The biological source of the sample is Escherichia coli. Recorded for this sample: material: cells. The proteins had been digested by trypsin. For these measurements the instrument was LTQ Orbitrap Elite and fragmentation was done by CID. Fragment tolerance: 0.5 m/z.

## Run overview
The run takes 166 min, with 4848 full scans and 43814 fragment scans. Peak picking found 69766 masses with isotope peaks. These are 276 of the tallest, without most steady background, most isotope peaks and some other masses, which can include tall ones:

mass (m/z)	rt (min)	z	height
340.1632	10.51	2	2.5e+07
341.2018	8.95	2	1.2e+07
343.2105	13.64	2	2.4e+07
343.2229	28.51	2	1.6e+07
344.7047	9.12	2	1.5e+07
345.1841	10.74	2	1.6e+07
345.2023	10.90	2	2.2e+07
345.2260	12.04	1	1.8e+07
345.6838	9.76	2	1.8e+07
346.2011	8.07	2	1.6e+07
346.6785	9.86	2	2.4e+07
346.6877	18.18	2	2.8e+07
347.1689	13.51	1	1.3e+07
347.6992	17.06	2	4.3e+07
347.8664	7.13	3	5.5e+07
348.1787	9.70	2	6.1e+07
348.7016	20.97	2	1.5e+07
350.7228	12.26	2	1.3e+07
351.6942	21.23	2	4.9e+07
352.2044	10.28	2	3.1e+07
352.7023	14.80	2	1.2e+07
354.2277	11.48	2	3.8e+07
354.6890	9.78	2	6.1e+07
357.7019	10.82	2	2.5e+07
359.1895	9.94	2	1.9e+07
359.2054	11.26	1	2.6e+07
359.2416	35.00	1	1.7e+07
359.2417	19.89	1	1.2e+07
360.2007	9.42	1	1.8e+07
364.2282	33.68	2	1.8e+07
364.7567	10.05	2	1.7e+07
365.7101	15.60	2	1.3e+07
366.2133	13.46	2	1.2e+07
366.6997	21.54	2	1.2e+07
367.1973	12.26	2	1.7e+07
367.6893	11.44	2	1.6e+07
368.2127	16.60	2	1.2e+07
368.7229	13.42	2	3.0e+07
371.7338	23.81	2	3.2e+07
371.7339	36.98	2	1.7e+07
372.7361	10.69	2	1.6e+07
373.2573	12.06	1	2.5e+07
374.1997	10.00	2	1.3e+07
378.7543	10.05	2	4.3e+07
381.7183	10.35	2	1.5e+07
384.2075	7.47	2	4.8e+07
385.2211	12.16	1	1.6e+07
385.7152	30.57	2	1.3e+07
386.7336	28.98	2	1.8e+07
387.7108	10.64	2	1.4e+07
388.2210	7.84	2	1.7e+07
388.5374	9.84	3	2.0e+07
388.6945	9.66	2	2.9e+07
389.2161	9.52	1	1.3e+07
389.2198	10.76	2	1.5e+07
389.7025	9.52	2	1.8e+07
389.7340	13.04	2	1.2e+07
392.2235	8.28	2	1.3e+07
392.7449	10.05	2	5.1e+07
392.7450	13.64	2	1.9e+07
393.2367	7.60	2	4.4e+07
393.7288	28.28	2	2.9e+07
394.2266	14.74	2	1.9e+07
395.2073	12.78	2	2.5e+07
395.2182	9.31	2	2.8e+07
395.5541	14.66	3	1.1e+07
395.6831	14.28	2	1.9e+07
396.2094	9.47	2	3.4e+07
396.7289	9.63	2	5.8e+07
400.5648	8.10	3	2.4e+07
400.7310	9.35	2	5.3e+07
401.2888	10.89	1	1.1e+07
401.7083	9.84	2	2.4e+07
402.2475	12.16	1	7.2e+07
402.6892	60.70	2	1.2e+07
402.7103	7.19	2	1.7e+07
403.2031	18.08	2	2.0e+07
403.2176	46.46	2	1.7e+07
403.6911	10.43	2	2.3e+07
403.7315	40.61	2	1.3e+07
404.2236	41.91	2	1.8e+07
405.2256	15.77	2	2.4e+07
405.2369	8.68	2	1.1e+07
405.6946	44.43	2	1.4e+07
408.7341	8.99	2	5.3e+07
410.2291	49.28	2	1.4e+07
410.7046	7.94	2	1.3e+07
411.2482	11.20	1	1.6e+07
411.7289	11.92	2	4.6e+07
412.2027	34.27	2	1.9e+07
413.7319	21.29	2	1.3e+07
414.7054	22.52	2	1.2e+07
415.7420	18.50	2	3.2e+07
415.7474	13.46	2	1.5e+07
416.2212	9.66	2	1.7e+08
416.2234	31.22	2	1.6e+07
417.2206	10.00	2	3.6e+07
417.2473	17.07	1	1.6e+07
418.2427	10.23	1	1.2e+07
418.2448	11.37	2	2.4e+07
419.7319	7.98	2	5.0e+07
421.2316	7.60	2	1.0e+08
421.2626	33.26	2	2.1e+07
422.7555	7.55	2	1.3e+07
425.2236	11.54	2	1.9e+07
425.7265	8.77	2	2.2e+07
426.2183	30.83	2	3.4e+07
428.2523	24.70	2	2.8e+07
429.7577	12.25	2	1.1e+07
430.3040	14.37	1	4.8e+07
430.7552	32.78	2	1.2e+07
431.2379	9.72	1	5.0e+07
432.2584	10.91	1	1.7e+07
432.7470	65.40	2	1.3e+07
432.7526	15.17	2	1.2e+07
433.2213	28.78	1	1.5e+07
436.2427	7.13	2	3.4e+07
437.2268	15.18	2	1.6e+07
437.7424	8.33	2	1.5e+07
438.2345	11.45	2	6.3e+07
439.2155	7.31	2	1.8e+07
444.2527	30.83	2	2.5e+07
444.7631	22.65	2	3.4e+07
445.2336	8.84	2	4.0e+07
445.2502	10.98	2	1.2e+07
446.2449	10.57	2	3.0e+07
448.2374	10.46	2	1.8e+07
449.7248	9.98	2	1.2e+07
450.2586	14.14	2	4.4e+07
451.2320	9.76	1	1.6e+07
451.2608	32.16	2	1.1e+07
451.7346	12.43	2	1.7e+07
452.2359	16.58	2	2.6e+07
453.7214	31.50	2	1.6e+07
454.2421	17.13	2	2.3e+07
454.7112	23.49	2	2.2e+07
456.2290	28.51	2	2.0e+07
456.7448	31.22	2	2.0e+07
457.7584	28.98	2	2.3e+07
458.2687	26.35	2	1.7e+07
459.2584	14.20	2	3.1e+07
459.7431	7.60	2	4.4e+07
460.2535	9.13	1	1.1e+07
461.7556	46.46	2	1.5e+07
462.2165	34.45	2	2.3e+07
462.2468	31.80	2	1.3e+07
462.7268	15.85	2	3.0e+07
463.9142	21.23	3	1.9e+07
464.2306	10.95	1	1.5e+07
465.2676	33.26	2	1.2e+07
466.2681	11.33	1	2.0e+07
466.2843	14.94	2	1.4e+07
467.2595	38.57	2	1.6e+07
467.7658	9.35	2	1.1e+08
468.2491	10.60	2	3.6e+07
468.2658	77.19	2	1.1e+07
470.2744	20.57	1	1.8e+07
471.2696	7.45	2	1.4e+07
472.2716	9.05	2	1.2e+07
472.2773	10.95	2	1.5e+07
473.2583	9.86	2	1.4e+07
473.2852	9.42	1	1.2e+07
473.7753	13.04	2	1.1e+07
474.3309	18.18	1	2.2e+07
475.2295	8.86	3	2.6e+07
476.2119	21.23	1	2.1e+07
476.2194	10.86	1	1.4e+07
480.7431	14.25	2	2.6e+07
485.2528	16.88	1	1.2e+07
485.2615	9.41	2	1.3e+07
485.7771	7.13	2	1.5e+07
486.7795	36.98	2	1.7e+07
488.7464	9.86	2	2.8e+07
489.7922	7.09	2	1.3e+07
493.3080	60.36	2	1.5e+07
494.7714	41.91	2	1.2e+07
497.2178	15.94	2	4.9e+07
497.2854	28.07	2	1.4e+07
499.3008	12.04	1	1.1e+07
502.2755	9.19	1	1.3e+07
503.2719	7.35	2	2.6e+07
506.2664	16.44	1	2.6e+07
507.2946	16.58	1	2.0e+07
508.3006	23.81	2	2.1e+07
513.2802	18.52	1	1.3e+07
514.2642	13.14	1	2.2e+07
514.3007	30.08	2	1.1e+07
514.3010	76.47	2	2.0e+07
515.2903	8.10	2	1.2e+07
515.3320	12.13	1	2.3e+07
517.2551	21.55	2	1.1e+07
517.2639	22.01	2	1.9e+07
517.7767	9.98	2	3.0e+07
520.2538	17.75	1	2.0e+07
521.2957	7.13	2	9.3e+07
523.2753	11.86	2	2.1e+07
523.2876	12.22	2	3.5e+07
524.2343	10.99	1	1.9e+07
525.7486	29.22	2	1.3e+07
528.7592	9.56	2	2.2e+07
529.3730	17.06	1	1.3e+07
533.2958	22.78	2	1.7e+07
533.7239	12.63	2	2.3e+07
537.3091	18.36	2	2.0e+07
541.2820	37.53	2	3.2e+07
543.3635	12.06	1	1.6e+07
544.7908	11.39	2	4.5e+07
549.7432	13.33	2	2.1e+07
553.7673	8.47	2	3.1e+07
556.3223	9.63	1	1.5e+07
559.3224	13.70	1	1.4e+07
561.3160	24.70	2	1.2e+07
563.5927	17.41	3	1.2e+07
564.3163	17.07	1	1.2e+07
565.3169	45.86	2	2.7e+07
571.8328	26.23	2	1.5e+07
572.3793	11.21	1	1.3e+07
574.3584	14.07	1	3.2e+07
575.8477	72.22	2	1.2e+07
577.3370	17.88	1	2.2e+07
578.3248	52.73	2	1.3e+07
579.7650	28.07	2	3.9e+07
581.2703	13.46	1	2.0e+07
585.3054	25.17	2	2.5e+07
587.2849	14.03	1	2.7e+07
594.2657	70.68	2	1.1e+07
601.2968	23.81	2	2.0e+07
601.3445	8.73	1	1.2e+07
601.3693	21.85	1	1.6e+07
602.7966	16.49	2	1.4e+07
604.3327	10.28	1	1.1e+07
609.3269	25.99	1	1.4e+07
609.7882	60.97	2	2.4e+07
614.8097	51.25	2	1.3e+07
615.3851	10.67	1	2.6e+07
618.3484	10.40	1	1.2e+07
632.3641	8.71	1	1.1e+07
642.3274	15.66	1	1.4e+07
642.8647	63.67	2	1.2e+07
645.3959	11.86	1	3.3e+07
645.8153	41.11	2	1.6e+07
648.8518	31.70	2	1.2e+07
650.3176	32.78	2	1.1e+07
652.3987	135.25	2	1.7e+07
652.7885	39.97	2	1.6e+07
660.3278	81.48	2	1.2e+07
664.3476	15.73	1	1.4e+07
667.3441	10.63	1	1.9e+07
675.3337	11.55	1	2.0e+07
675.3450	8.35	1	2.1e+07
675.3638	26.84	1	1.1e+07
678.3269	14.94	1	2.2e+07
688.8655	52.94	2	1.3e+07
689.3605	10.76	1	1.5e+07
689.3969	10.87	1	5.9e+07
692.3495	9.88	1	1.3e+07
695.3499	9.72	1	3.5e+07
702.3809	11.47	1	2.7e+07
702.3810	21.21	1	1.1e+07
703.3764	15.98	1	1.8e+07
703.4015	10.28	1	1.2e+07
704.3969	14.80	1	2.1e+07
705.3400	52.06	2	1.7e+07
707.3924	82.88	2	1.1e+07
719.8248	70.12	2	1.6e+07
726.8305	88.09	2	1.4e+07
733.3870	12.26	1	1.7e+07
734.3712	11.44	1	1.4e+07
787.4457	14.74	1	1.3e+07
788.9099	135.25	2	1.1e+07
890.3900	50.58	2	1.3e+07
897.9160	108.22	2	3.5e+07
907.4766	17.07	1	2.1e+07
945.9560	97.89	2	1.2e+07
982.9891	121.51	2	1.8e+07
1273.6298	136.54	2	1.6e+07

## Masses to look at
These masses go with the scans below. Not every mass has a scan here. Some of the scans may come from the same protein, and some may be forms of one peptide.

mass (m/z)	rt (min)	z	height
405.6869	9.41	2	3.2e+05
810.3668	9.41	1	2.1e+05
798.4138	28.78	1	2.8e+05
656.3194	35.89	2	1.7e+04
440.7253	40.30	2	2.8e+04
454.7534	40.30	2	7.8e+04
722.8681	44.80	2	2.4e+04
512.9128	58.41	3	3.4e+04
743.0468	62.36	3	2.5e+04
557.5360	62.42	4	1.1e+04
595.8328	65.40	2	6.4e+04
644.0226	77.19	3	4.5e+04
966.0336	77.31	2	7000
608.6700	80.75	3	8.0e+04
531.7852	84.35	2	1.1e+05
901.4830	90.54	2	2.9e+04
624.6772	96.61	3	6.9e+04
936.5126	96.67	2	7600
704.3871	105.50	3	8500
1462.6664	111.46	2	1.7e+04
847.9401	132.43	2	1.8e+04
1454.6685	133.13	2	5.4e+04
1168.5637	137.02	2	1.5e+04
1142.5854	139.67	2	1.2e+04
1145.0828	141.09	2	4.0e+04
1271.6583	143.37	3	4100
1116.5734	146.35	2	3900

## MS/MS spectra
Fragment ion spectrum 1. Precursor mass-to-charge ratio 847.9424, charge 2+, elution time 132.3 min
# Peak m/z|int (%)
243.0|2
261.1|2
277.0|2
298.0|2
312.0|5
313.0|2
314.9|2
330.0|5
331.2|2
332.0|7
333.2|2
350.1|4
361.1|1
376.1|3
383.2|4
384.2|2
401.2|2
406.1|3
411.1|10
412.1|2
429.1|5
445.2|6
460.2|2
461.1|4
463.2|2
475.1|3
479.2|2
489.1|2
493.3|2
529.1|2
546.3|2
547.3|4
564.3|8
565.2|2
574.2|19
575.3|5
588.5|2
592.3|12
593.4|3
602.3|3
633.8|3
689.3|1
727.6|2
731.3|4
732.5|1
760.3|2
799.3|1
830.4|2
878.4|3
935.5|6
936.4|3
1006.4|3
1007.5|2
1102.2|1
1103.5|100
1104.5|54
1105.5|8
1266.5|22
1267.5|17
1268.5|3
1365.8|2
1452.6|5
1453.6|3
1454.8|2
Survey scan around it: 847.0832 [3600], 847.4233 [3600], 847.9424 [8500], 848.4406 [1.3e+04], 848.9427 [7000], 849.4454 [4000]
Ranked matches: {"LESVYPAGFELLDGGK": 0.99}
Identified fragments:
- y3, 261.1
- b3-H2O, 312.0
- b3, 330.0
- y4, 376.1
- a4, 401.2
- b4-H2O, 411.1
- b4-H2O iso1, 412.1
- b4, 429.1
- y5, 489.1
- a5, 564.3
- b5-H2O, 574.2
- b5-H2O iso1, 575.3
- b5, 592.3
- b5 iso1, 593.4
- y6, 602.3
- y12^2, 633.8
- y7, 731.3
- y7 iso1, 732.5
- b7, 760.3
- b8-H2O, 799.3
- y8, 878.4
- y9, 935.5
- y10, 1006.4
- y10 iso1, 1007.5
- y11, 1103.5
- y11 iso1, 1104.5
- y12, 1266.5
- y12 iso1, 1267.5
- y13, 1365.8
- y14, 1452.6
- y14 iso1, 1453.6

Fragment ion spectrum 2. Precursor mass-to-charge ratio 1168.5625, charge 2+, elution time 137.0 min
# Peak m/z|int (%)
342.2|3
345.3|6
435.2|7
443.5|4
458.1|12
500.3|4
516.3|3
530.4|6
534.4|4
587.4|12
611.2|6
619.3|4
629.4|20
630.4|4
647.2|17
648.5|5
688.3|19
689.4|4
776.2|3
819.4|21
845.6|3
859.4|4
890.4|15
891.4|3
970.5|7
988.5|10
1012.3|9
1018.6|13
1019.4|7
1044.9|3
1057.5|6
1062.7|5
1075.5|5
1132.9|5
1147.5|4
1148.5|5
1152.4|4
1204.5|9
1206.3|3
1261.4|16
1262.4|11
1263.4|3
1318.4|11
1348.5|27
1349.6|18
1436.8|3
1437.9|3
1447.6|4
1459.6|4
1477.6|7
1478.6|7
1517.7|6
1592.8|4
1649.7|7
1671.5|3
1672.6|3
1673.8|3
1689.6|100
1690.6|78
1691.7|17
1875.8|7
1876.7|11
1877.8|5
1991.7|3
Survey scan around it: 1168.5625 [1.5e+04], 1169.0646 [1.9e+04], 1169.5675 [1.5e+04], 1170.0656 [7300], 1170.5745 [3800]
Ranked matches: {"LVTFGEPDESGGEQAMTELLGR": 0.99}
Identified fragments:
- y3, 345.3
- y4, 458.1
- b5-H2O, 500.3
- y5, 587.4
- a6, 619.3
- b6-H2O, 629.4
- b6-H2O iso1, 630.4
- b6, 647.2
- y6, 688.3
- y6 iso1, 689.4
- y7, 819.4
- y16^2, 845.6
- b8, 859.4
- y8, 890.4
- y8 iso1, 891.4
- b9-H2O, 970.5
- b9, 988.5
- y19^2, 1012.3
- y9, 1018.6
- y9 iso1, 1019.4
- b10-H2O, 1057.5
- b10, 1075.5
- y10, 1147.5
- y11, 1204.5
- y12, 1261.4
- y12 iso1, 1262.4
- b13, 1318.4
- y13, 1348.5
- y13 iso1, 1349.6
- y14-H2O, 1459.6
- y14, 1477.6
- y14 iso1, 1478.6
- b15, 1517.7
- y15, 1592.8
- y16, 1689.6
- y16 iso1, 1690.6
- y18, 1875.8
- b19, 1991.7

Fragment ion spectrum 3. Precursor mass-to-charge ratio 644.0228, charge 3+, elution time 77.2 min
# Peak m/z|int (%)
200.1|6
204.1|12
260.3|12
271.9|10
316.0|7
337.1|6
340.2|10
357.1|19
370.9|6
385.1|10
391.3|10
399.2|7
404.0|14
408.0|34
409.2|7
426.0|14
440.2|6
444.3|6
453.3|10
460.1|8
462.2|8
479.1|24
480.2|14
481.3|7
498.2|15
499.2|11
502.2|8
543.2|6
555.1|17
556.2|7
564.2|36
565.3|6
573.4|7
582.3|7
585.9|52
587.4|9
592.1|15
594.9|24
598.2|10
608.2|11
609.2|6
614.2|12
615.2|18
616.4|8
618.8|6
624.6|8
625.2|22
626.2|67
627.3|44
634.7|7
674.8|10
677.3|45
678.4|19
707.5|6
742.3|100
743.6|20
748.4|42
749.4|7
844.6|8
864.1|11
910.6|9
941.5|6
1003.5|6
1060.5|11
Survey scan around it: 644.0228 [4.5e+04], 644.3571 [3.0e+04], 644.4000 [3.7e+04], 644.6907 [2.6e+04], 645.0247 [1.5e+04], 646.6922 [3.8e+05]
Ranked matches: {"KSVALSGVPAGNTALC[Carbamidomethyl]TVGK": 0.90}
Identified fragments:
- y2, 204.1
- y4, 404.0
- y5, 564.2
- y5 iso1, 565.3
- y12-H2O^2, 585.9
- b13^2, 592.1
- y12^2, 594.9
- b7-H2O, 625.2
- b15-H2O^2, 674.8
- y6, 677.3
- y6 iso1, 678.4
- b8, 742.3
- y7, 748.4
- y7 iso1, 749.4
- b18^2, 864.1

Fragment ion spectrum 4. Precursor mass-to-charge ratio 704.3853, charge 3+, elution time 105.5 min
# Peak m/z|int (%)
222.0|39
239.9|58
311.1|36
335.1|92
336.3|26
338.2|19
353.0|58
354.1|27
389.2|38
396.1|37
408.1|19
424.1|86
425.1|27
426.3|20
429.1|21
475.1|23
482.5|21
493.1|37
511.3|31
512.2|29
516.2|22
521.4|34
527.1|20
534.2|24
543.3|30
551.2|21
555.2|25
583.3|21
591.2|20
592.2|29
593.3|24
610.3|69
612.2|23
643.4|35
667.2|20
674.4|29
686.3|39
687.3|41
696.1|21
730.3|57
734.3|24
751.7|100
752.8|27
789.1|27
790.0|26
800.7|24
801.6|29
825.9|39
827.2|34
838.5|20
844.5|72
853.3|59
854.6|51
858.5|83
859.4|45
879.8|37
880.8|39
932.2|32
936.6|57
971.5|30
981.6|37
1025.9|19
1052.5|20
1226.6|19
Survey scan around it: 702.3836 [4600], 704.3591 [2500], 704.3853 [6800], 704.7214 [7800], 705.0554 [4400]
Ranked matches: {"[Gln->pyro-Glu]-QKLASVTDAENIKNQVLEK": 0.99}
Identified fragments:
- b2-H2O, 222.0
- b2, 239.9
- b3-H2O, 335.1
- b3, 353.0
- y3, 389.2
- b4, 424.1
- b4 iso1, 425.1
- b5, 511.3
- y9-H2O^2 or y14^3, 534.2
- y9^2, 543.3
- b6-H2O, 592.2
- b6, 610.3
- y11^2, 643.4
- y6, 730.3
- y13^2, 751.7
- y14^2, 800.7
- y15^2, 844.5
- y7, 858.5
- y7 iso1, 859.4
- y16^2, 879.8
- y17^2, 936.6
- y8, 971.5

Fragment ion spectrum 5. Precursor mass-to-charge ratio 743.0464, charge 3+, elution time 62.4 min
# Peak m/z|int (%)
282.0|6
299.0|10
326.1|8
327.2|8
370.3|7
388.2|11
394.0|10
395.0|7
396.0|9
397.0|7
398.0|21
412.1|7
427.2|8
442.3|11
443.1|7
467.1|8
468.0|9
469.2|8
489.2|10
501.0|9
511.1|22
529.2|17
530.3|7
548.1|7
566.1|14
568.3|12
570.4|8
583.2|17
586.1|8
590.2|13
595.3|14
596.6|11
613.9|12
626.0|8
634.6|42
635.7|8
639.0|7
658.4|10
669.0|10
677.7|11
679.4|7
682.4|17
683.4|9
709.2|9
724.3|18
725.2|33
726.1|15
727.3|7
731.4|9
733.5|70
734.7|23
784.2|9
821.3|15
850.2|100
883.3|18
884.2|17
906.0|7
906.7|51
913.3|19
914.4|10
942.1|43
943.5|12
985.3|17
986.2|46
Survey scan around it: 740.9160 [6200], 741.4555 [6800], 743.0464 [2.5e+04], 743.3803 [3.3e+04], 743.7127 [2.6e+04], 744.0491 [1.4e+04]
Ranked matches: {"TGVSALGC[Carbamidomethyl]TLPEKEGHTVSGAR": 0.99}
Identified fragments:
- b5-H2O, 398.0
- y5, 489.2
- b6-H2O, 511.1
- b6 or b11^2, 529.2
- y15^3, 548.1
- b7-H2O, 568.3
- b7, 586.1
- y6, 590.2
- y12^2, 634.6
- y8, 784.2
- y15^2, 821.3
- y16^2, 850.2
- y17^2, 906.7
- y9, 913.3
- y9 iso1, 914.4
- y18^2, 942.1
- y19^2, 985.3

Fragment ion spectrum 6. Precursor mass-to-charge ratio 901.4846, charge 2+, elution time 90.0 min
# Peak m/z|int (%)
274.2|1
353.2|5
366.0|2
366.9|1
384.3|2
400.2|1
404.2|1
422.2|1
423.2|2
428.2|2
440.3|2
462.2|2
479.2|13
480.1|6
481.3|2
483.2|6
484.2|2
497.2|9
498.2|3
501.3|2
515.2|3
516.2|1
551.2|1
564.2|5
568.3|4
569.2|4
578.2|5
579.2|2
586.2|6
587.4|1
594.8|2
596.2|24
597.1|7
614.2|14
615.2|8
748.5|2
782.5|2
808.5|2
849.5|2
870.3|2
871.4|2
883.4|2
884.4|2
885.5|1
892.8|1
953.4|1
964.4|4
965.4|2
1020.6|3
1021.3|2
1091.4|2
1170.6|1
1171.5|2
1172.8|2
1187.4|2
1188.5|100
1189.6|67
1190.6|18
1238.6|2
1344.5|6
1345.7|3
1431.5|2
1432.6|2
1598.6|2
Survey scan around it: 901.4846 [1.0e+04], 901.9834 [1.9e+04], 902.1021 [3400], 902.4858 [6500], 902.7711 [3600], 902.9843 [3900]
Relative to scan 3, the neutral mass is about 128.09 Da lighter. Shared peaks include that scan's y4 and y5. Shifted by that mass: that scan's b8 to 614.2 (b7 here).
Ranked matches: {"SVALSGVPAGNTALC[Carbamidomethyl]TVGK": 0.99}
Identified fragments:
- b4-H2O, 353.2
- y4, 404.2
- b6-H2O, 497.2
- b6-H2O iso1, 498.2
- b6, 515.2
- b6 iso1, 516.2
- y5, 564.2
- a7, 586.2
- b7-H2O, 596.2
- b7-H2O iso1, 597.1
- b7, 614.2
- b11, 953.4
- y10, 1020.6
- y11, 1091.4
- y12, 1188.5
- y12 iso1, 1189.6
- b14, 1238.6
- y14, 1344.5
- y14 iso1, 1345.7
- y15, 1431.5
- y15 iso1, 1432.6

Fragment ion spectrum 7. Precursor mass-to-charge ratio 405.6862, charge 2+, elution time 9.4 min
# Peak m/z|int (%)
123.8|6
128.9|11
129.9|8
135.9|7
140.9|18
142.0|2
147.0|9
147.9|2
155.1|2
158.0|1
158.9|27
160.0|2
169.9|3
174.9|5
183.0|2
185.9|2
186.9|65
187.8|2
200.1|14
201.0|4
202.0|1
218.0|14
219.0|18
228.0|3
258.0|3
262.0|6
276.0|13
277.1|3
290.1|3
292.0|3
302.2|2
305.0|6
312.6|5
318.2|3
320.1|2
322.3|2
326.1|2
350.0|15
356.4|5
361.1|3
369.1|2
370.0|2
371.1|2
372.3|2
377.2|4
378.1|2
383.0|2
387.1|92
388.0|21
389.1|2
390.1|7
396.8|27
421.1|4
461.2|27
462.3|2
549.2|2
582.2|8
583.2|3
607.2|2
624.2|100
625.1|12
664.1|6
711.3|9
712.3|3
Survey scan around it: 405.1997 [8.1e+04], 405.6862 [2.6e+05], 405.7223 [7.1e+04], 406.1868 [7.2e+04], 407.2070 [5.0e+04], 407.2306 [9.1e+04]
Ranked matches: {"GEYAQDK": 0.99}
Identified fragments:
- y1-H2O, 128.9
- Imm-Y, 135.9
- y1, 147.0
- a2, 158.9
- b2, 186.9
- y2, 262.0
- y5^2, 312.6
- b3, 350.0
- y3, 390.1
- p-H2O^2, 396.8
- b4, 421.1
- y4, 461.2
- y4 iso1, 462.3
- b5, 549.2
- y5, 624.2
- y5 iso1, 625.1
- b6, 664.1

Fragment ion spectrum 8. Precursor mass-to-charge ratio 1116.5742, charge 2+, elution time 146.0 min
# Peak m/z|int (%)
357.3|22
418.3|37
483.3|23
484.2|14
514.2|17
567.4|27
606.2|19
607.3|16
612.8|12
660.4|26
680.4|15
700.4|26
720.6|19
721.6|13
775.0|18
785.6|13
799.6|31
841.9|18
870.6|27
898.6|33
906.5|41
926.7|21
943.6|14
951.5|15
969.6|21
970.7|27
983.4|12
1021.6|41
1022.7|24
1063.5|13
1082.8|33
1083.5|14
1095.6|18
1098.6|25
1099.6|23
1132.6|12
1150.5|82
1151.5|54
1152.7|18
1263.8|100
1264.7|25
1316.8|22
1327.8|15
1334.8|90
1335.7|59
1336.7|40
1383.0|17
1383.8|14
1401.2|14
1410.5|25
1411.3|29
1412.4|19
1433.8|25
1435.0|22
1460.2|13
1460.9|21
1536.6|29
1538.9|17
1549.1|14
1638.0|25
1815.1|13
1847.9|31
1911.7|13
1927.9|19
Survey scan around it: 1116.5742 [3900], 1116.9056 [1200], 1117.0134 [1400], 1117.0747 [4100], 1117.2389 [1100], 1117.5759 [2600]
Ranked matches: {"LGVDPLTCVALEDSVNGMIASK": 0.99}
Identified fragments:
- a4, 357.3
- y4, 418.3
- a6, 567.4
- y6, 606.2
- y7, 720.6
- b8, 799.6
- a9, 870.6
- b9, 898.6
- y9, 906.5
- b10-H2O, 951.5
- b10, 969.6
- y10, 1021.6
- y10 iso1, 1022.7
- b11, 1082.8
- y11-H2O, 1132.6
- y11, 1150.5
- y11 iso1, 1151.5
- y12, 1263.8
- y12 iso1, 1264.7
- y13-H2O, 1316.8
- y13, 1334.8
- y13 iso1, 1335.7
- y14, 1433.8
- y15, 1536.6
- y16, 1638.0
- b18, 1815.1
- y18, 1847.9
- b19, 1927.9

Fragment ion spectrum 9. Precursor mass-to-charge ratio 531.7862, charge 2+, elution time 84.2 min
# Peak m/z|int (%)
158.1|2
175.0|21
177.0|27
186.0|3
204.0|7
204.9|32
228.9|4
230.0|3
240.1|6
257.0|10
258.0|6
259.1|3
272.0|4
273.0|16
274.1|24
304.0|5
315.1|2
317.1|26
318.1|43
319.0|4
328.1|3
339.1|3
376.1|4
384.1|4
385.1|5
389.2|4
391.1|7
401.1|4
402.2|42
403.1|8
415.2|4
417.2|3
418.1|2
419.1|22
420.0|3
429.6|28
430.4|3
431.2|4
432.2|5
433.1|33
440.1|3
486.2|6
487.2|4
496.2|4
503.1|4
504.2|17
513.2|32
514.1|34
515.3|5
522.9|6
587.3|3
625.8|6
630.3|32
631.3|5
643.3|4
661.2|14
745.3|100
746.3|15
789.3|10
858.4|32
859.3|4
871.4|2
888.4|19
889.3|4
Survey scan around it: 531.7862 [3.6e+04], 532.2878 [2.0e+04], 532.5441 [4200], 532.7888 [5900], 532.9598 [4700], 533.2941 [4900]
Ranked matches: {"GFIDVEQVR": 0.99}
Identified fragments:
- y1, 175.0
- a2, 177.0
- b2, 204.9
- y2-NH3 or y4-H2O^2, 257.0
- y2, 274.1
- b3, 318.1
- y3-H2O, 384.1
- y3-NH3, 385.1
- y3, 402.2
- y3 iso1, 403.1
- b4-H2O, 415.2
- y7^2, 429.6
- b4, 433.1
- a5, 504.2
- b5-H2O or y4-NH3, 514.1
- y5, 630.3
- y5 iso1, 631.3
- b6-H2O, 643.3
- b6, 661.2
- y6, 745.3
- y6 iso1, 746.3
- b7, 789.3
- y7, 858.4
- y7 iso1, 859.3
- b8-NH3, 871.4
- b8, 888.4
- b8 iso1, 889.3

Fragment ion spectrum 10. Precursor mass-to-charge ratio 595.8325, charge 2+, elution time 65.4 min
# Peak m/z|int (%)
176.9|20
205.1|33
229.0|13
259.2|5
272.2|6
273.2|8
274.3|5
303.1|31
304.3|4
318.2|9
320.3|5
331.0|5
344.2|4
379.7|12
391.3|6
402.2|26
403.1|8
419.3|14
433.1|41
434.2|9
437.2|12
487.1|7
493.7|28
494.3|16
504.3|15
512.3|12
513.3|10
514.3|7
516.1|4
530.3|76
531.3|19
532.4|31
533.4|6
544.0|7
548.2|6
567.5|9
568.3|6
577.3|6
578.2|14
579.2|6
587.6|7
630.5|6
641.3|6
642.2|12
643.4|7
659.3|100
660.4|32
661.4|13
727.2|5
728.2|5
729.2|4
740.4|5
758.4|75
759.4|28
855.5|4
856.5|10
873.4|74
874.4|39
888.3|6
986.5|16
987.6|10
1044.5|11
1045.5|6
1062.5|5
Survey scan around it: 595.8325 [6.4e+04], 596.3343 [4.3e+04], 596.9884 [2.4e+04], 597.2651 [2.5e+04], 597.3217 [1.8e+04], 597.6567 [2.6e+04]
Relative to scan 9, the neutral mass is about 128.09 Da heavier. The peaks in common include that scan's b2, b3, b4 and b8. Moved by the same mass: that scan's y1 to 303.1 (y2 here), y2 to 402.2 (y3 here), y3 to 530.3 (y4 here), y5 to 758.4 (y6 here), y6 to 873.4 (y7 here).
Ranked matches: {"GFIDVEQVRK": 0.99}
Identified fragments:
- a2, 176.9
- b2, 205.1
- y2, 303.1
- b3, 318.2
- y6^2, 379.7
- y3, 402.2
- y3 iso1, 403.1
- b4, 433.1
- b4 iso1, 434.2
- y7^2, 437.2
- y8^2, 493.7
- y4-H2O, 512.3
- y4, 530.3
- y4 iso1, 531.3
- b5, 532.4
- b5 iso1, 533.4
- y9^2, 567.5
- y5-H2O, 641.3
- y5-NH3, 642.2
- y5, 659.3
- y5 iso1, 660.4
- y6-H2O, 740.4
- y6, 758.4
- y6 iso1, 759.4
- y7-H2O, 855.5
- y7, 873.4
- y7 iso1, 874.4
- b8, 888.3
- y8, 986.5
- y8 iso1, 987.6
- b9, 1044.5
- b9 iso1, 1045.5

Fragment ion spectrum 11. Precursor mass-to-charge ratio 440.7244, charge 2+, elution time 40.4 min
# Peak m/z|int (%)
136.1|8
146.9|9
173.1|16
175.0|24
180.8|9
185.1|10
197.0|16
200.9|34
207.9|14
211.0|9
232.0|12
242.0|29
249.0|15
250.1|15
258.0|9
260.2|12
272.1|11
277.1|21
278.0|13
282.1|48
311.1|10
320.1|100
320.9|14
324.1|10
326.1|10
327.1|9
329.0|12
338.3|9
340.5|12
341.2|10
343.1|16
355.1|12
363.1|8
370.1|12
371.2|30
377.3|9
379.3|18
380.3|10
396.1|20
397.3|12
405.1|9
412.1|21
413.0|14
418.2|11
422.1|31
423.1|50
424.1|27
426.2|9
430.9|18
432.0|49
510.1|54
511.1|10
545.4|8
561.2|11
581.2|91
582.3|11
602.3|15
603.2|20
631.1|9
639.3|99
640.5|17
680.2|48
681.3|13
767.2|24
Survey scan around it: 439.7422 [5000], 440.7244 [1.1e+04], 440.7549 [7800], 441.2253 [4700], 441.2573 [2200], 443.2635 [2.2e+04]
Ranked matches: {"LSVAMM[Oxidation]GR": 0.75, "LSVAM[Oxidation]MGR": 0.25}
Localization is not certain.
Identified fragments for the leading candidate:
- a2, 173.1
- y1, 175.0
- b2, 200.9
- y2, 232.0
- a3, 272.1
- b3-H2O, 282.1
- b4, 371.2
- p-H2O^2, 432.0
- y4, 510.1
- y4 iso1, 511.1
- y5, 581.2
- y5 iso1, 582.3
- y6, 680.2
- y6 iso1, 681.3
- y7, 767.2

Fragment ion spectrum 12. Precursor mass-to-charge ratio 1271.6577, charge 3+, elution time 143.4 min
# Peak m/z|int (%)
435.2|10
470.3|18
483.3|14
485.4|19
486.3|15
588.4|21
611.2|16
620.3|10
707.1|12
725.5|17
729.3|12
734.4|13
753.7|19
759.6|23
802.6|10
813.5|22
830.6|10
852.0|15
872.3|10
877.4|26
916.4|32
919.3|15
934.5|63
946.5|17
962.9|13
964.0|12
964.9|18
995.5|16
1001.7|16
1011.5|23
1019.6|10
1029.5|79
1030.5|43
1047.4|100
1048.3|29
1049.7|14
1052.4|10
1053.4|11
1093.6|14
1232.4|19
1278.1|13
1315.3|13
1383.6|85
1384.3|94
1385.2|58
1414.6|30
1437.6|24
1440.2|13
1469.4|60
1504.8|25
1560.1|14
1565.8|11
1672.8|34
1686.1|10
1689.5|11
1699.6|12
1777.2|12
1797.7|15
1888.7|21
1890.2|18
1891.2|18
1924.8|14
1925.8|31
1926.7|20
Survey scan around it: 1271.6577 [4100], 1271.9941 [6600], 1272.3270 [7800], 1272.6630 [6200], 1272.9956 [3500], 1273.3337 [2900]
Ranked matches: {"LAEIYSEAGLPDGVFNVLPGVGAETGQYLTEHPGIAK": 0.90}
Identified fragments:
- y9^2, 483.3
- y5, 485.4
- y7-NH3, 734.4
- b8, 877.4
- b9-H2O, 916.4
- b9, 934.5
- y19^2, 962.9
- y20^2, 1019.6
- b10-H2O, 1029.5
- b10-H2O iso1, 1030.5
- b10, 1047.4
- b10 iso1, 1048.3
- y25^2, 1278.1
- y27^2, 1383.6
- y13, 1414.6
- y28^2, 1440.2
- b18, 1888.7
- y19, 1924.8

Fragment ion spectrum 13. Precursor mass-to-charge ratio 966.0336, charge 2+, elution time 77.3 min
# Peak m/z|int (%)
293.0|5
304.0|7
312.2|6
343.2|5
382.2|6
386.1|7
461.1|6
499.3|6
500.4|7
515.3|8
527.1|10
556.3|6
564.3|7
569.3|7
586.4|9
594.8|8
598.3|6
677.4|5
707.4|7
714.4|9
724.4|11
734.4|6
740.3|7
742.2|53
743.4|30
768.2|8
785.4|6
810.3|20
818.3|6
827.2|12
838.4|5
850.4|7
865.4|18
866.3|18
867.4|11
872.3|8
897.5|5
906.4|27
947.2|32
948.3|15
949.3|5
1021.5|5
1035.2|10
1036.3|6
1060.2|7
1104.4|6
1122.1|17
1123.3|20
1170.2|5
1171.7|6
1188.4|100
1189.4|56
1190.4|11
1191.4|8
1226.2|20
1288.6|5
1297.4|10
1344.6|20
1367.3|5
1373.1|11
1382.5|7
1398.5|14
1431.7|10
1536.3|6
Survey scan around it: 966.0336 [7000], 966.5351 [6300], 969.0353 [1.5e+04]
Ranked matches: {"KSVALSGVPAGNTALC[Carbamidomethyl]TVGK at M+1": 0.90}
Identified fragments:
- b5, 499.3
- y5, 564.3
- b6-NH3, 569.3
- b6, 586.4
- y12^2, 594.8
- y6, 677.4
- a8, 714.4
- b8-H2O, 724.4
- b8, 742.2
- b8 iso1, 743.4
- y12-NH3, 1171.7
- y12, 1188.4
- y12 iso1, 1189.4
- y14, 1344.6
- y15, 1431.7

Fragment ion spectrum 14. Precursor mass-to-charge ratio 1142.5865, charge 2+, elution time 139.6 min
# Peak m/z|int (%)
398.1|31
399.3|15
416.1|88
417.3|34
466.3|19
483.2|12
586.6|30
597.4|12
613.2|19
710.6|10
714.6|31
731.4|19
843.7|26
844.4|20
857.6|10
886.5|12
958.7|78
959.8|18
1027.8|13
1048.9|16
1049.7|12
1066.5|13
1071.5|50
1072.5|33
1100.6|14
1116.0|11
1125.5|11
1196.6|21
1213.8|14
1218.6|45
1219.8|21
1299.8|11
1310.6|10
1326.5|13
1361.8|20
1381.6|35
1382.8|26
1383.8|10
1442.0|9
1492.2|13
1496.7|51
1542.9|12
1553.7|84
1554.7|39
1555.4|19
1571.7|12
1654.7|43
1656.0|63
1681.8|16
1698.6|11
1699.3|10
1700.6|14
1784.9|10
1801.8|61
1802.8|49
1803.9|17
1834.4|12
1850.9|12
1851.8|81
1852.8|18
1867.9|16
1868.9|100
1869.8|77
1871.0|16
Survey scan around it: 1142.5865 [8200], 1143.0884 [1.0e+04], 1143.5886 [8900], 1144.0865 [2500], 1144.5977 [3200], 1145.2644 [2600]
Ranked matches: {"NGVLVFTGDYFLDEQGLPTAK": 0.99}
Identified fragments:
- y4, 416.1
- y4 iso1, 417.3
- b5-NH3, 466.3
- b5, 483.2
- b6-NH3, 613.2
- y7, 714.6
- b7, 731.4
- b9-NH3, 886.5
- y9, 958.7
- y9 iso1, 959.8
- b10, 1066.5
- y10, 1071.5
- y10 iso1, 1072.5
- b11-NH3, 1196.6
- b11, 1213.8
- y11, 1218.6
- y11 iso1, 1219.8
- b12, 1326.5
- y12, 1381.6
- y12 iso1, 1382.8
- y13, 1496.7
- y14, 1553.7
- y14 iso1, 1554.7
- y15, 1654.7
- b15-NH3, 1681.8
- b15, 1698.6
- y16-NH3, 1784.9
- y16, 1801.8
- y16 iso1, 1802.8
- b17-H2O, 1850.9
- b17-NH3, 1851.8
- b17-NH3 iso1, 1852.8
- b17, 1868.9
- b17 iso1, 1869.8

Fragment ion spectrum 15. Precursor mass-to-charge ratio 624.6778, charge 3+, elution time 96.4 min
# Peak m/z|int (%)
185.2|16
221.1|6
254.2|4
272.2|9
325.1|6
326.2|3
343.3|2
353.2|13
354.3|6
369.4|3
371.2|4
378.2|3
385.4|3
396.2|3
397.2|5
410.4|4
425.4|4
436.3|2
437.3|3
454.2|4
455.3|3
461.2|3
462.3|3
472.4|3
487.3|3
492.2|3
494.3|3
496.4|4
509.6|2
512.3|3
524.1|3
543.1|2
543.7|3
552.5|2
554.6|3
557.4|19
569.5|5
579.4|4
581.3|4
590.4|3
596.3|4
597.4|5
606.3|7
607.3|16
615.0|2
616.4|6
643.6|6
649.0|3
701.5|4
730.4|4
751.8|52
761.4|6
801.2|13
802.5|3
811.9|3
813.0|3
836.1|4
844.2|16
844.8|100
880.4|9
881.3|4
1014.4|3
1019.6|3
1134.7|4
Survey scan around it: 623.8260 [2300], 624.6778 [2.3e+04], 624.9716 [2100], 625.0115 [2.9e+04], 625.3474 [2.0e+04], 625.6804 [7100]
Relative to scan 4, this peptide measures about 239.12 Da lighter. Shared peaks include scan 4's y6, y11^2, y13^2 and y15^2. Shifted by that mass: scan 4's b4 to 185.2 (b2 here), b5 to 272.2 (b3 here).
Ranked matches: {"LASVTDAENIKNQVLEK": 0.99}
Identified fragments:
- b2, 185.2
- b3-H2O, 254.2
- b3, 272.2
- b4-H2O, 353.2
- b5, 472.4
- y15-H2O^3, 557.4
- y5, 616.4
- y11^2, 643.6
- y6, 730.4
- y13^2, 751.8
- y14^2, 801.2
- y15^2, 844.8
- y16^2, 880.4
- b10, 1014.4

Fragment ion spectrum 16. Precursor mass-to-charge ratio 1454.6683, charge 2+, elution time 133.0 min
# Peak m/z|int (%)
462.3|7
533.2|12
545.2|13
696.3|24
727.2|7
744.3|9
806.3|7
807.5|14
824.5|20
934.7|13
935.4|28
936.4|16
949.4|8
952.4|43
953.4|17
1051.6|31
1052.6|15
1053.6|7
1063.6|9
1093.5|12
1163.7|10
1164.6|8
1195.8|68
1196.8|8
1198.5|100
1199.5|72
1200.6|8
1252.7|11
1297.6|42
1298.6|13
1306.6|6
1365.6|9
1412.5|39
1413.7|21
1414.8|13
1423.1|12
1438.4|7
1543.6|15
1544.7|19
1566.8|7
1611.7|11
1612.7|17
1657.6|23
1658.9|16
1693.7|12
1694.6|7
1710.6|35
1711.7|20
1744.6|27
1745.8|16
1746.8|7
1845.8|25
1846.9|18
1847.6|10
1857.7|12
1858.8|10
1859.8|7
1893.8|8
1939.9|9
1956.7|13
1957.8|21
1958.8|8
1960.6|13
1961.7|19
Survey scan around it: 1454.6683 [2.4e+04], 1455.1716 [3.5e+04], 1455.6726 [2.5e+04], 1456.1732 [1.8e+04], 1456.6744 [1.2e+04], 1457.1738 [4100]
Ranked matches: {"YQLNPQGM[Oxidation]DTSNMDVFVQQYADTVK": 0.99}
Identified fragments:
- y4, 462.3
- y5, 533.2
- y6, 696.3
- b6-NH3, 727.2
- b6, 744.3
- y7-H2O, 806.3
- y7-NH3, 807.5
- y7, 824.5
- y8-NH3, 935.4
- y8-NH3 iso1, 936.4
- y8, 952.4
- y8 iso1, 953.4
- y9, 1051.6
- y9 iso1, 1052.6
- b9, 1063.6
- y21^2, 1195.8
- y10, 1198.5
- y10 iso1, 1199.5
- y22^2, 1252.7
- y11, 1297.6
- y11 iso1, 1298.6
- b12, 1365.6
- y12, 1412.5
- y13, 1543.6
- b14, 1611.7
- y14, 1657.6
- b15-NH3, 1693.7
- b15-NH3 iso1, 1694.6
- b15, 1710.6
- b15 iso1, 1711.7
- y15, 1744.6
- y15 iso1, 1745.8
- y16, 1845.8
- y16 iso1, 1846.9
- b16, 1857.7
- b16 iso1, 1858.8
- b17, 1956.7
- y17, 1960.6
- y17 iso1, 1961.7

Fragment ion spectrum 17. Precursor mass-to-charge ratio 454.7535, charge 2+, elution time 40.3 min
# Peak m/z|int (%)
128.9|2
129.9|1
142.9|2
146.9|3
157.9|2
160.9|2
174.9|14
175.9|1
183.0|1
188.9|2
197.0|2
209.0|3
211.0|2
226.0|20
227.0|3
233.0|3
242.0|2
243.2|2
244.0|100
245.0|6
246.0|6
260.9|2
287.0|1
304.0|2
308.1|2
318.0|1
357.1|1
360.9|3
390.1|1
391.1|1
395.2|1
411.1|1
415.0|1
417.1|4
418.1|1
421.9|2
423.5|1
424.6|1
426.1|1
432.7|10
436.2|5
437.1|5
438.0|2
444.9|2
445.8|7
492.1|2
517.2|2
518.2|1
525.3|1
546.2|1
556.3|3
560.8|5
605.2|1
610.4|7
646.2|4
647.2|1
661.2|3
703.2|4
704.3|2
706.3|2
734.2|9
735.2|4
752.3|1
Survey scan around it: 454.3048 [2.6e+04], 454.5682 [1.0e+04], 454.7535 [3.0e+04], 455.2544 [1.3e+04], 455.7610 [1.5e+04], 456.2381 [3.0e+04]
Ranked matches: {"TSFRLER": 0.70, "other": 0.30}
Identified fragments:
- a2, 160.9
- y1, 174.9
- a3, 308.1
- y3, 417.1
- y3 iso1, 418.1
- p-H2O^2, 445.8
- y4-NH3, 556.3
- y5-NH3, 703.2
- y5-NH3 iso1, 704.3
- b6, 734.2
- b6 iso1, 735.2

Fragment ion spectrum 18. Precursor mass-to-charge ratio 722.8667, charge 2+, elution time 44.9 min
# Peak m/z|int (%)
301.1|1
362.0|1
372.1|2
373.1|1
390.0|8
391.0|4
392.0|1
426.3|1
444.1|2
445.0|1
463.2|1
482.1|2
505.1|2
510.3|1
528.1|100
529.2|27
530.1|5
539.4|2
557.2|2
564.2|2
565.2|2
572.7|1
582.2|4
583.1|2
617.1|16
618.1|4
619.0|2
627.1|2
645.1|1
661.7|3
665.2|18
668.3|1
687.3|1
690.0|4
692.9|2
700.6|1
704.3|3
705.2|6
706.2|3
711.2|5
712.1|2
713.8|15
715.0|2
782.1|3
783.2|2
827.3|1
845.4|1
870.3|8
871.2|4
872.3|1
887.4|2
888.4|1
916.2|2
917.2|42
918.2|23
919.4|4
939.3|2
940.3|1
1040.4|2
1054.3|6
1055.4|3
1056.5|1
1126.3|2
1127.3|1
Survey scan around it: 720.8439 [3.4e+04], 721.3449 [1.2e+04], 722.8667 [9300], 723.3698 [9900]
Ranked matches: {"DTGIGIPERDQSR at M+1": 0.99}
Identified fragments:
- y3, 390.0
- b10^2, 528.1
- y12^2, 665.2
- y7-NH3, 870.3
- y7-NH3 iso1, 871.2
- b10, 1054.3
- b10 iso1, 1055.4

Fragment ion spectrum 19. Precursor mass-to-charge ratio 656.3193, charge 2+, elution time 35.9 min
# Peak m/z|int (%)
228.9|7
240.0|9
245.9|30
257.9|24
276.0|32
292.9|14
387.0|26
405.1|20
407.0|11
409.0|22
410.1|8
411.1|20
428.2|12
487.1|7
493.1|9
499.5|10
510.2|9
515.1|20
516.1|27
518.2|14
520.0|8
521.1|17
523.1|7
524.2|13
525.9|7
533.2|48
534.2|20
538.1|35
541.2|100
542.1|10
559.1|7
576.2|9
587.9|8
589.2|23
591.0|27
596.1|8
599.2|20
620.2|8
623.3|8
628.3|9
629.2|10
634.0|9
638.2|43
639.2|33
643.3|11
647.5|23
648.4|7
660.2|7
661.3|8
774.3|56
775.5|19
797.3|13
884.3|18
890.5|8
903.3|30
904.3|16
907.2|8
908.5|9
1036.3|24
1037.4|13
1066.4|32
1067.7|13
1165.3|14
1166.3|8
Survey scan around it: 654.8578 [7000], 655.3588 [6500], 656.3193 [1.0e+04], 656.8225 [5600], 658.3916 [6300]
Ranked matches: {"MNYEIKQEEK": 0.99}
Identified fragments:
- b2-NH3, 228.9
- b2, 245.9
- y2, 276.0
- y3, 405.1
- b3, 409.0
- b3 iso1, 410.1
- y4-H2O, 515.1
- y4-NH3, 516.1
- b4-H2O, 520.0
- b4-NH3, 521.1
- y4, 533.2
- y4 iso1, 534.2
- b4, 538.1
- a5, 623.3
- y5, 661.3
- y6, 774.3
- y6 iso1, 775.5
- y7, 903.3
- y7 iso1, 904.3
- b7, 907.2
- b8, 1036.3
- b8 iso1, 1037.4
- y8, 1066.4
- b9, 1165.3
- b9 iso1, 1166.3

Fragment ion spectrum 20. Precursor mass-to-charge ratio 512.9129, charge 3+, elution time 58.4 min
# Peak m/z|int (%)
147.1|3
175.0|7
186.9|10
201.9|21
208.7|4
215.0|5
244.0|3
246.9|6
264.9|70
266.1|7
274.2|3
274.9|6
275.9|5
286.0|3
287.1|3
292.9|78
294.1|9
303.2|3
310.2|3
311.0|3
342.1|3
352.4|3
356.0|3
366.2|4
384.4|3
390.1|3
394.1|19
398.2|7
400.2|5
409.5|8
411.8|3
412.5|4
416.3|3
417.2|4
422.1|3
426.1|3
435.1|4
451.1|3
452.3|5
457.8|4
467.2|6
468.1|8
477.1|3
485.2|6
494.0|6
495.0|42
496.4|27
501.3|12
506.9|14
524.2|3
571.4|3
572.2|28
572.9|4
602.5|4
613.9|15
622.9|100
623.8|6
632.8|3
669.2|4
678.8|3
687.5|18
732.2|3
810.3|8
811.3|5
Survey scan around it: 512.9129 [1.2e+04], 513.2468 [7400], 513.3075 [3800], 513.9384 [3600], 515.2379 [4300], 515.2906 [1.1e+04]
Ranked matches: {"YETPDEAEADIRK": 0.99}
Identified fragments:
- a2, 264.9
- b2, 292.9
- y2, 303.2
- b3, 394.1
- y3, 416.3
- b8^2, 468.1
- b9-H2O^2, 495.0
- p-H2O^3, 506.9
- y10^2, 572.2
- y5, 602.5
- y11-H2O^2, 613.9
- y11^2, 622.9

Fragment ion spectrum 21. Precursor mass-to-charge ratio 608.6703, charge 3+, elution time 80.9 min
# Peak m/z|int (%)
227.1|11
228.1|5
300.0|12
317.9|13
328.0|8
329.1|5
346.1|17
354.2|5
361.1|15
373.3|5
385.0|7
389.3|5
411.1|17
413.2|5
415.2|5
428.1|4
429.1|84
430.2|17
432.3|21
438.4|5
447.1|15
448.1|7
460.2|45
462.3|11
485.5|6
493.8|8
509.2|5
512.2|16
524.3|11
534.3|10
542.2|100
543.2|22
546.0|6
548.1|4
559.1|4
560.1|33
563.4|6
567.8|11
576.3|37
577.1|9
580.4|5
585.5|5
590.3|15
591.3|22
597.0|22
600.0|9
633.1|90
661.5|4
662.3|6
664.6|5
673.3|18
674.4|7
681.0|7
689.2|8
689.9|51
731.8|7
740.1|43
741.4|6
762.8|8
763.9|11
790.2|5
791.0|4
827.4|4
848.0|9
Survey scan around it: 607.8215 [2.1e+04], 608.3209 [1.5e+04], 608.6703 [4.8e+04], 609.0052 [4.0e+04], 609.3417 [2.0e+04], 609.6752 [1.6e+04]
Ranked matches: {"[Acetyl]-SDTTILQNSTHVIKPK": 0.99}
Identified fragments:
- b2-H2O or y2-NH3, 227.1
- a3, 317.9
- b3-H2O, 328.0
- b3, 346.1
- y3-H2O, 354.2
- b4-H2O, 429.1
- b4-H2O iso1, 430.2
- b4, 447.1
- y12^3, 460.2
- y9^2, 512.2
- b5-H2O, 542.2
- b5-H2O iso1, 543.2
- b5 or b15^3, 560.1
- y10^2, 576.3
- y11^2, 633.1
- b6, 673.3
- b6 iso1, 674.4
- y12^2, 689.9
- y13^2, 740.1
- y15^2, 848.0

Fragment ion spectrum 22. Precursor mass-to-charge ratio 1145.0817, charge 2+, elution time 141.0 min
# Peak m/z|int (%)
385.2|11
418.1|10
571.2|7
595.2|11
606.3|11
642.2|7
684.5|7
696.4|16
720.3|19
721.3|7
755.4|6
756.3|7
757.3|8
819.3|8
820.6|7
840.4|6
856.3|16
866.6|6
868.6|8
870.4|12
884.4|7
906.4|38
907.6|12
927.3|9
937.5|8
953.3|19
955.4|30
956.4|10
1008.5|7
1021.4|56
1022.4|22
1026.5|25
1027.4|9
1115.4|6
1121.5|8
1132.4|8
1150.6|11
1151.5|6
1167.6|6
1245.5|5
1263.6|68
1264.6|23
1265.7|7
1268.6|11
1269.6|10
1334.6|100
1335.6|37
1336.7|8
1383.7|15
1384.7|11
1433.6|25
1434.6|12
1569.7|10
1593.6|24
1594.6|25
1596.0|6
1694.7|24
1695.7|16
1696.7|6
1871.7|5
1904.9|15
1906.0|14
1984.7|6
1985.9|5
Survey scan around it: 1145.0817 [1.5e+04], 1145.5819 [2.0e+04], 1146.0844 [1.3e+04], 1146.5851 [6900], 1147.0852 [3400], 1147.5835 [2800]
Compared with scan 8, this peptide measures about 57.01 Da heavier. The peaks in common include scan 8's y6, y7, y9, y10, y11, y12, y13 and y14. Shifted by that mass: scan 8's b8 to 856.3, b9 to 955.4, b10 to 1026.5, b18 to 1871.7, y15 to 1593.6.
Ranked matches: {"LGVDPLTC[Carbamidomethyl]VALEDSVNGMIASK": 0.99}
Identified fragments:
- b4, 385.2
- y4, 418.1
- b6, 595.2
- y6, 606.3
- b7, 696.4
- y7, 720.3
- y7 iso1, 721.3
- y8, 819.3
- b8, 856.3
- y9, 906.4
- y9 iso1, 907.6
- b9-H2O, 937.5
- b9, 955.4
- b9 iso1, 956.4
- b10-H2O, 1008.5
- y10, 1021.4
- y10 iso1, 1022.4
- b10, 1026.5
- b10 iso1, 1027.4
- b11-H2O, 1121.5
- y11-H2O, 1132.4
- y11, 1150.6
- y11 iso1, 1151.5
- y12-H2O, 1245.5
- y12, 1263.6
- y12 iso1, 1264.6
- b12, 1268.6
- b12 iso1, 1269.6
- y13, 1334.6
- y13 iso1, 1335.6
- b13, 1383.7
- b13 iso1, 1384.7
- y14, 1433.6
- y14 iso1, 1434.6
- b15, 1569.7
- y15, 1593.6
- y15 iso1, 1594.6
- y16, 1694.7
- y16 iso1, 1695.7
- b18, 1871.7
- y18, 1904.9
- y18 iso1, 1906.0

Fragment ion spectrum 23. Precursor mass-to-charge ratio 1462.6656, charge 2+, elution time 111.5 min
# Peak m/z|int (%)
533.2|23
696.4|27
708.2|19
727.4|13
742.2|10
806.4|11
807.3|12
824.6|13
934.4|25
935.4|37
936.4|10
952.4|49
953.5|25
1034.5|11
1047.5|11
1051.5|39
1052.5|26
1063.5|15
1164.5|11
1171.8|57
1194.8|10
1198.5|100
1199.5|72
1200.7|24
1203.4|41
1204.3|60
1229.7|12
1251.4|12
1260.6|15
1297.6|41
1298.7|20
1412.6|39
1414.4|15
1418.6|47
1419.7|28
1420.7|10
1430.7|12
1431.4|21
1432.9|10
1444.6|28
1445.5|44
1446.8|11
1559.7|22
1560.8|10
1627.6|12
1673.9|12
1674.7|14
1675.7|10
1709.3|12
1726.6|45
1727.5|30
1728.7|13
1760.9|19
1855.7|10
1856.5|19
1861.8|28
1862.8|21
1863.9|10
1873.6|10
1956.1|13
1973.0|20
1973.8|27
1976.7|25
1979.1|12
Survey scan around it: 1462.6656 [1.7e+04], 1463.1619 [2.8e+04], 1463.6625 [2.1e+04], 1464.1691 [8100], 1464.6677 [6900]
Against scan 16, this peptide measures about 15.99 Da heavier. The peaks in common include that scan's y5, y8, y9, y10, y11 and y12. Shifted by that mass: scan 16's b14 to 1627.6, b15 to 1726.6, b16 to 1873.6, y13 to 1559.7, y15 to 1760.9.
Ranked matches: {"YQLNPQGM[Oxidation]DTSNM[Oxidation]DVFVQQYADTVK": 0.99}
Identified fragments:
- y5, 533.2
- y7-H2O, 806.4
- y7-NH3, 807.3
- y8-H2O, 934.4
- y8, 952.4
- y8 iso1, 953.5
- y9-NH3, 1034.5
- y9, 1051.5
- y9 iso1, 1052.5
- b10, 1164.5
- y10, 1198.5
- y10 iso1, 1199.5
- y21^2, 1203.4
- b11, 1251.4
- y22^2, 1260.6
- y11, 1297.6
- y11 iso1, 1298.7
- y12, 1412.6
- y13, 1559.7
- y13 iso1, 1560.8
- b14, 1627.6
- b15, 1726.6
- b15 iso1, 1727.5
- y15, 1760.9
- b16-H2O, 1855.7
- y16, 1861.8
- y16 iso1, 1862.8
- b16, 1873.6
- y17, 1976.7

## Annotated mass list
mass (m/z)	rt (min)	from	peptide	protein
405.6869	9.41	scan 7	GEYAQDK	rfbC
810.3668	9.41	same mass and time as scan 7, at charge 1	GEYAQDK	rfbC
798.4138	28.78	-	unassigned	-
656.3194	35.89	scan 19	MNYEIKQEEK	sbmC
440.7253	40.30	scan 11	LSVAMM[Oxidation]GR (site uncertain)	rfbA
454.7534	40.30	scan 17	TSFRLER (uncertain)	-
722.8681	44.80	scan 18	DTGIGIPERDQSR at M+1	barA
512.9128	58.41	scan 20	YETPDEAEADIRK	prpC
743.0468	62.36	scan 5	TGVSALGC[Carbamidomethyl]TLPEKEGHTVSGAR	prpC
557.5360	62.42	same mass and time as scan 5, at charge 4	TGVSALGC[Carbamidomethyl]TLPEKEGHTVSGAR	prpC
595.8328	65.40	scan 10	GFIDVEQVRK	rfbA
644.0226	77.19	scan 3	KSVALSGVPAGNTALC[Carbamidomethyl]TVGK	prpC
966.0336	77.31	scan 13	KSVALSGVPAGNTALC[Carbamidomethyl]TVGK at M+1	prpC
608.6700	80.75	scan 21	[Acetyl]-SDTTILQNSTHVIKPK	prpC
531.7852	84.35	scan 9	GFIDVEQVR	rfbA
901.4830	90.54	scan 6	SVALSGVPAGNTALC[Carbamidomethyl]TVGK	prpC
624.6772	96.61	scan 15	LASVTDAENIKNQVLEK	yjjA
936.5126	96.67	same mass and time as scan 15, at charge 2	LASVTDAENIKNQVLEK	yjjA
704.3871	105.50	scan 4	[Gln->pyro-Glu]-QKLASVTDAENIKNQVLEK	yjjA
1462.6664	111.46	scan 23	YQLNPQGM[Oxidation]DTSNM[Oxidation]DVFVQQYADTVK	dsbA
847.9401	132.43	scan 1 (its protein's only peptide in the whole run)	LESVYPAGFELLDGGK	plsX (rests on one peptide)
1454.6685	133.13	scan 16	YQLNPQGM[Oxidation]DTSNMDVFVQQYADTVK	dsbA
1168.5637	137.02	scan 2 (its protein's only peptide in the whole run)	LVTFGEPDESGGEQAMTELLGR	galR (rests on one peptide)
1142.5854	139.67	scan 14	NGVLVFTGDYFLDEQGLPTAK	yciN
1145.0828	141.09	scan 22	LGVDPLTC[Carbamidomethyl]VALEDSVNGMIASK	hxpB
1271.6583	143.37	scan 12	LAEIYSEAGLPDGVFNVLPGVGAETGQYLTEHPGIAK	betB
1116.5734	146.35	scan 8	LGVDPLTCVALEDSVNGMIASK	hxpB

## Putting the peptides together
- Scans 3, 5, 6, 13, 20 and 21: 5 peptides of 2-methylcitrate synthase (prpC, P31660). These scans cover residues 2-37, 112-133 and 249-261 of its 389 residues.
- Scans 4 and 15: 2 peptides of Uncharacterized protein YjjA (yjjA, P18390). These scans cover residues 85-103 of its 164 residues.
- Scans 9, 10 and 11: 3 peptides of Glucose-1-phosphate thymidylyltransferase 1 (rfbA, P37744). These scans cover residues 213-220 and 262-271 of its 293 residues.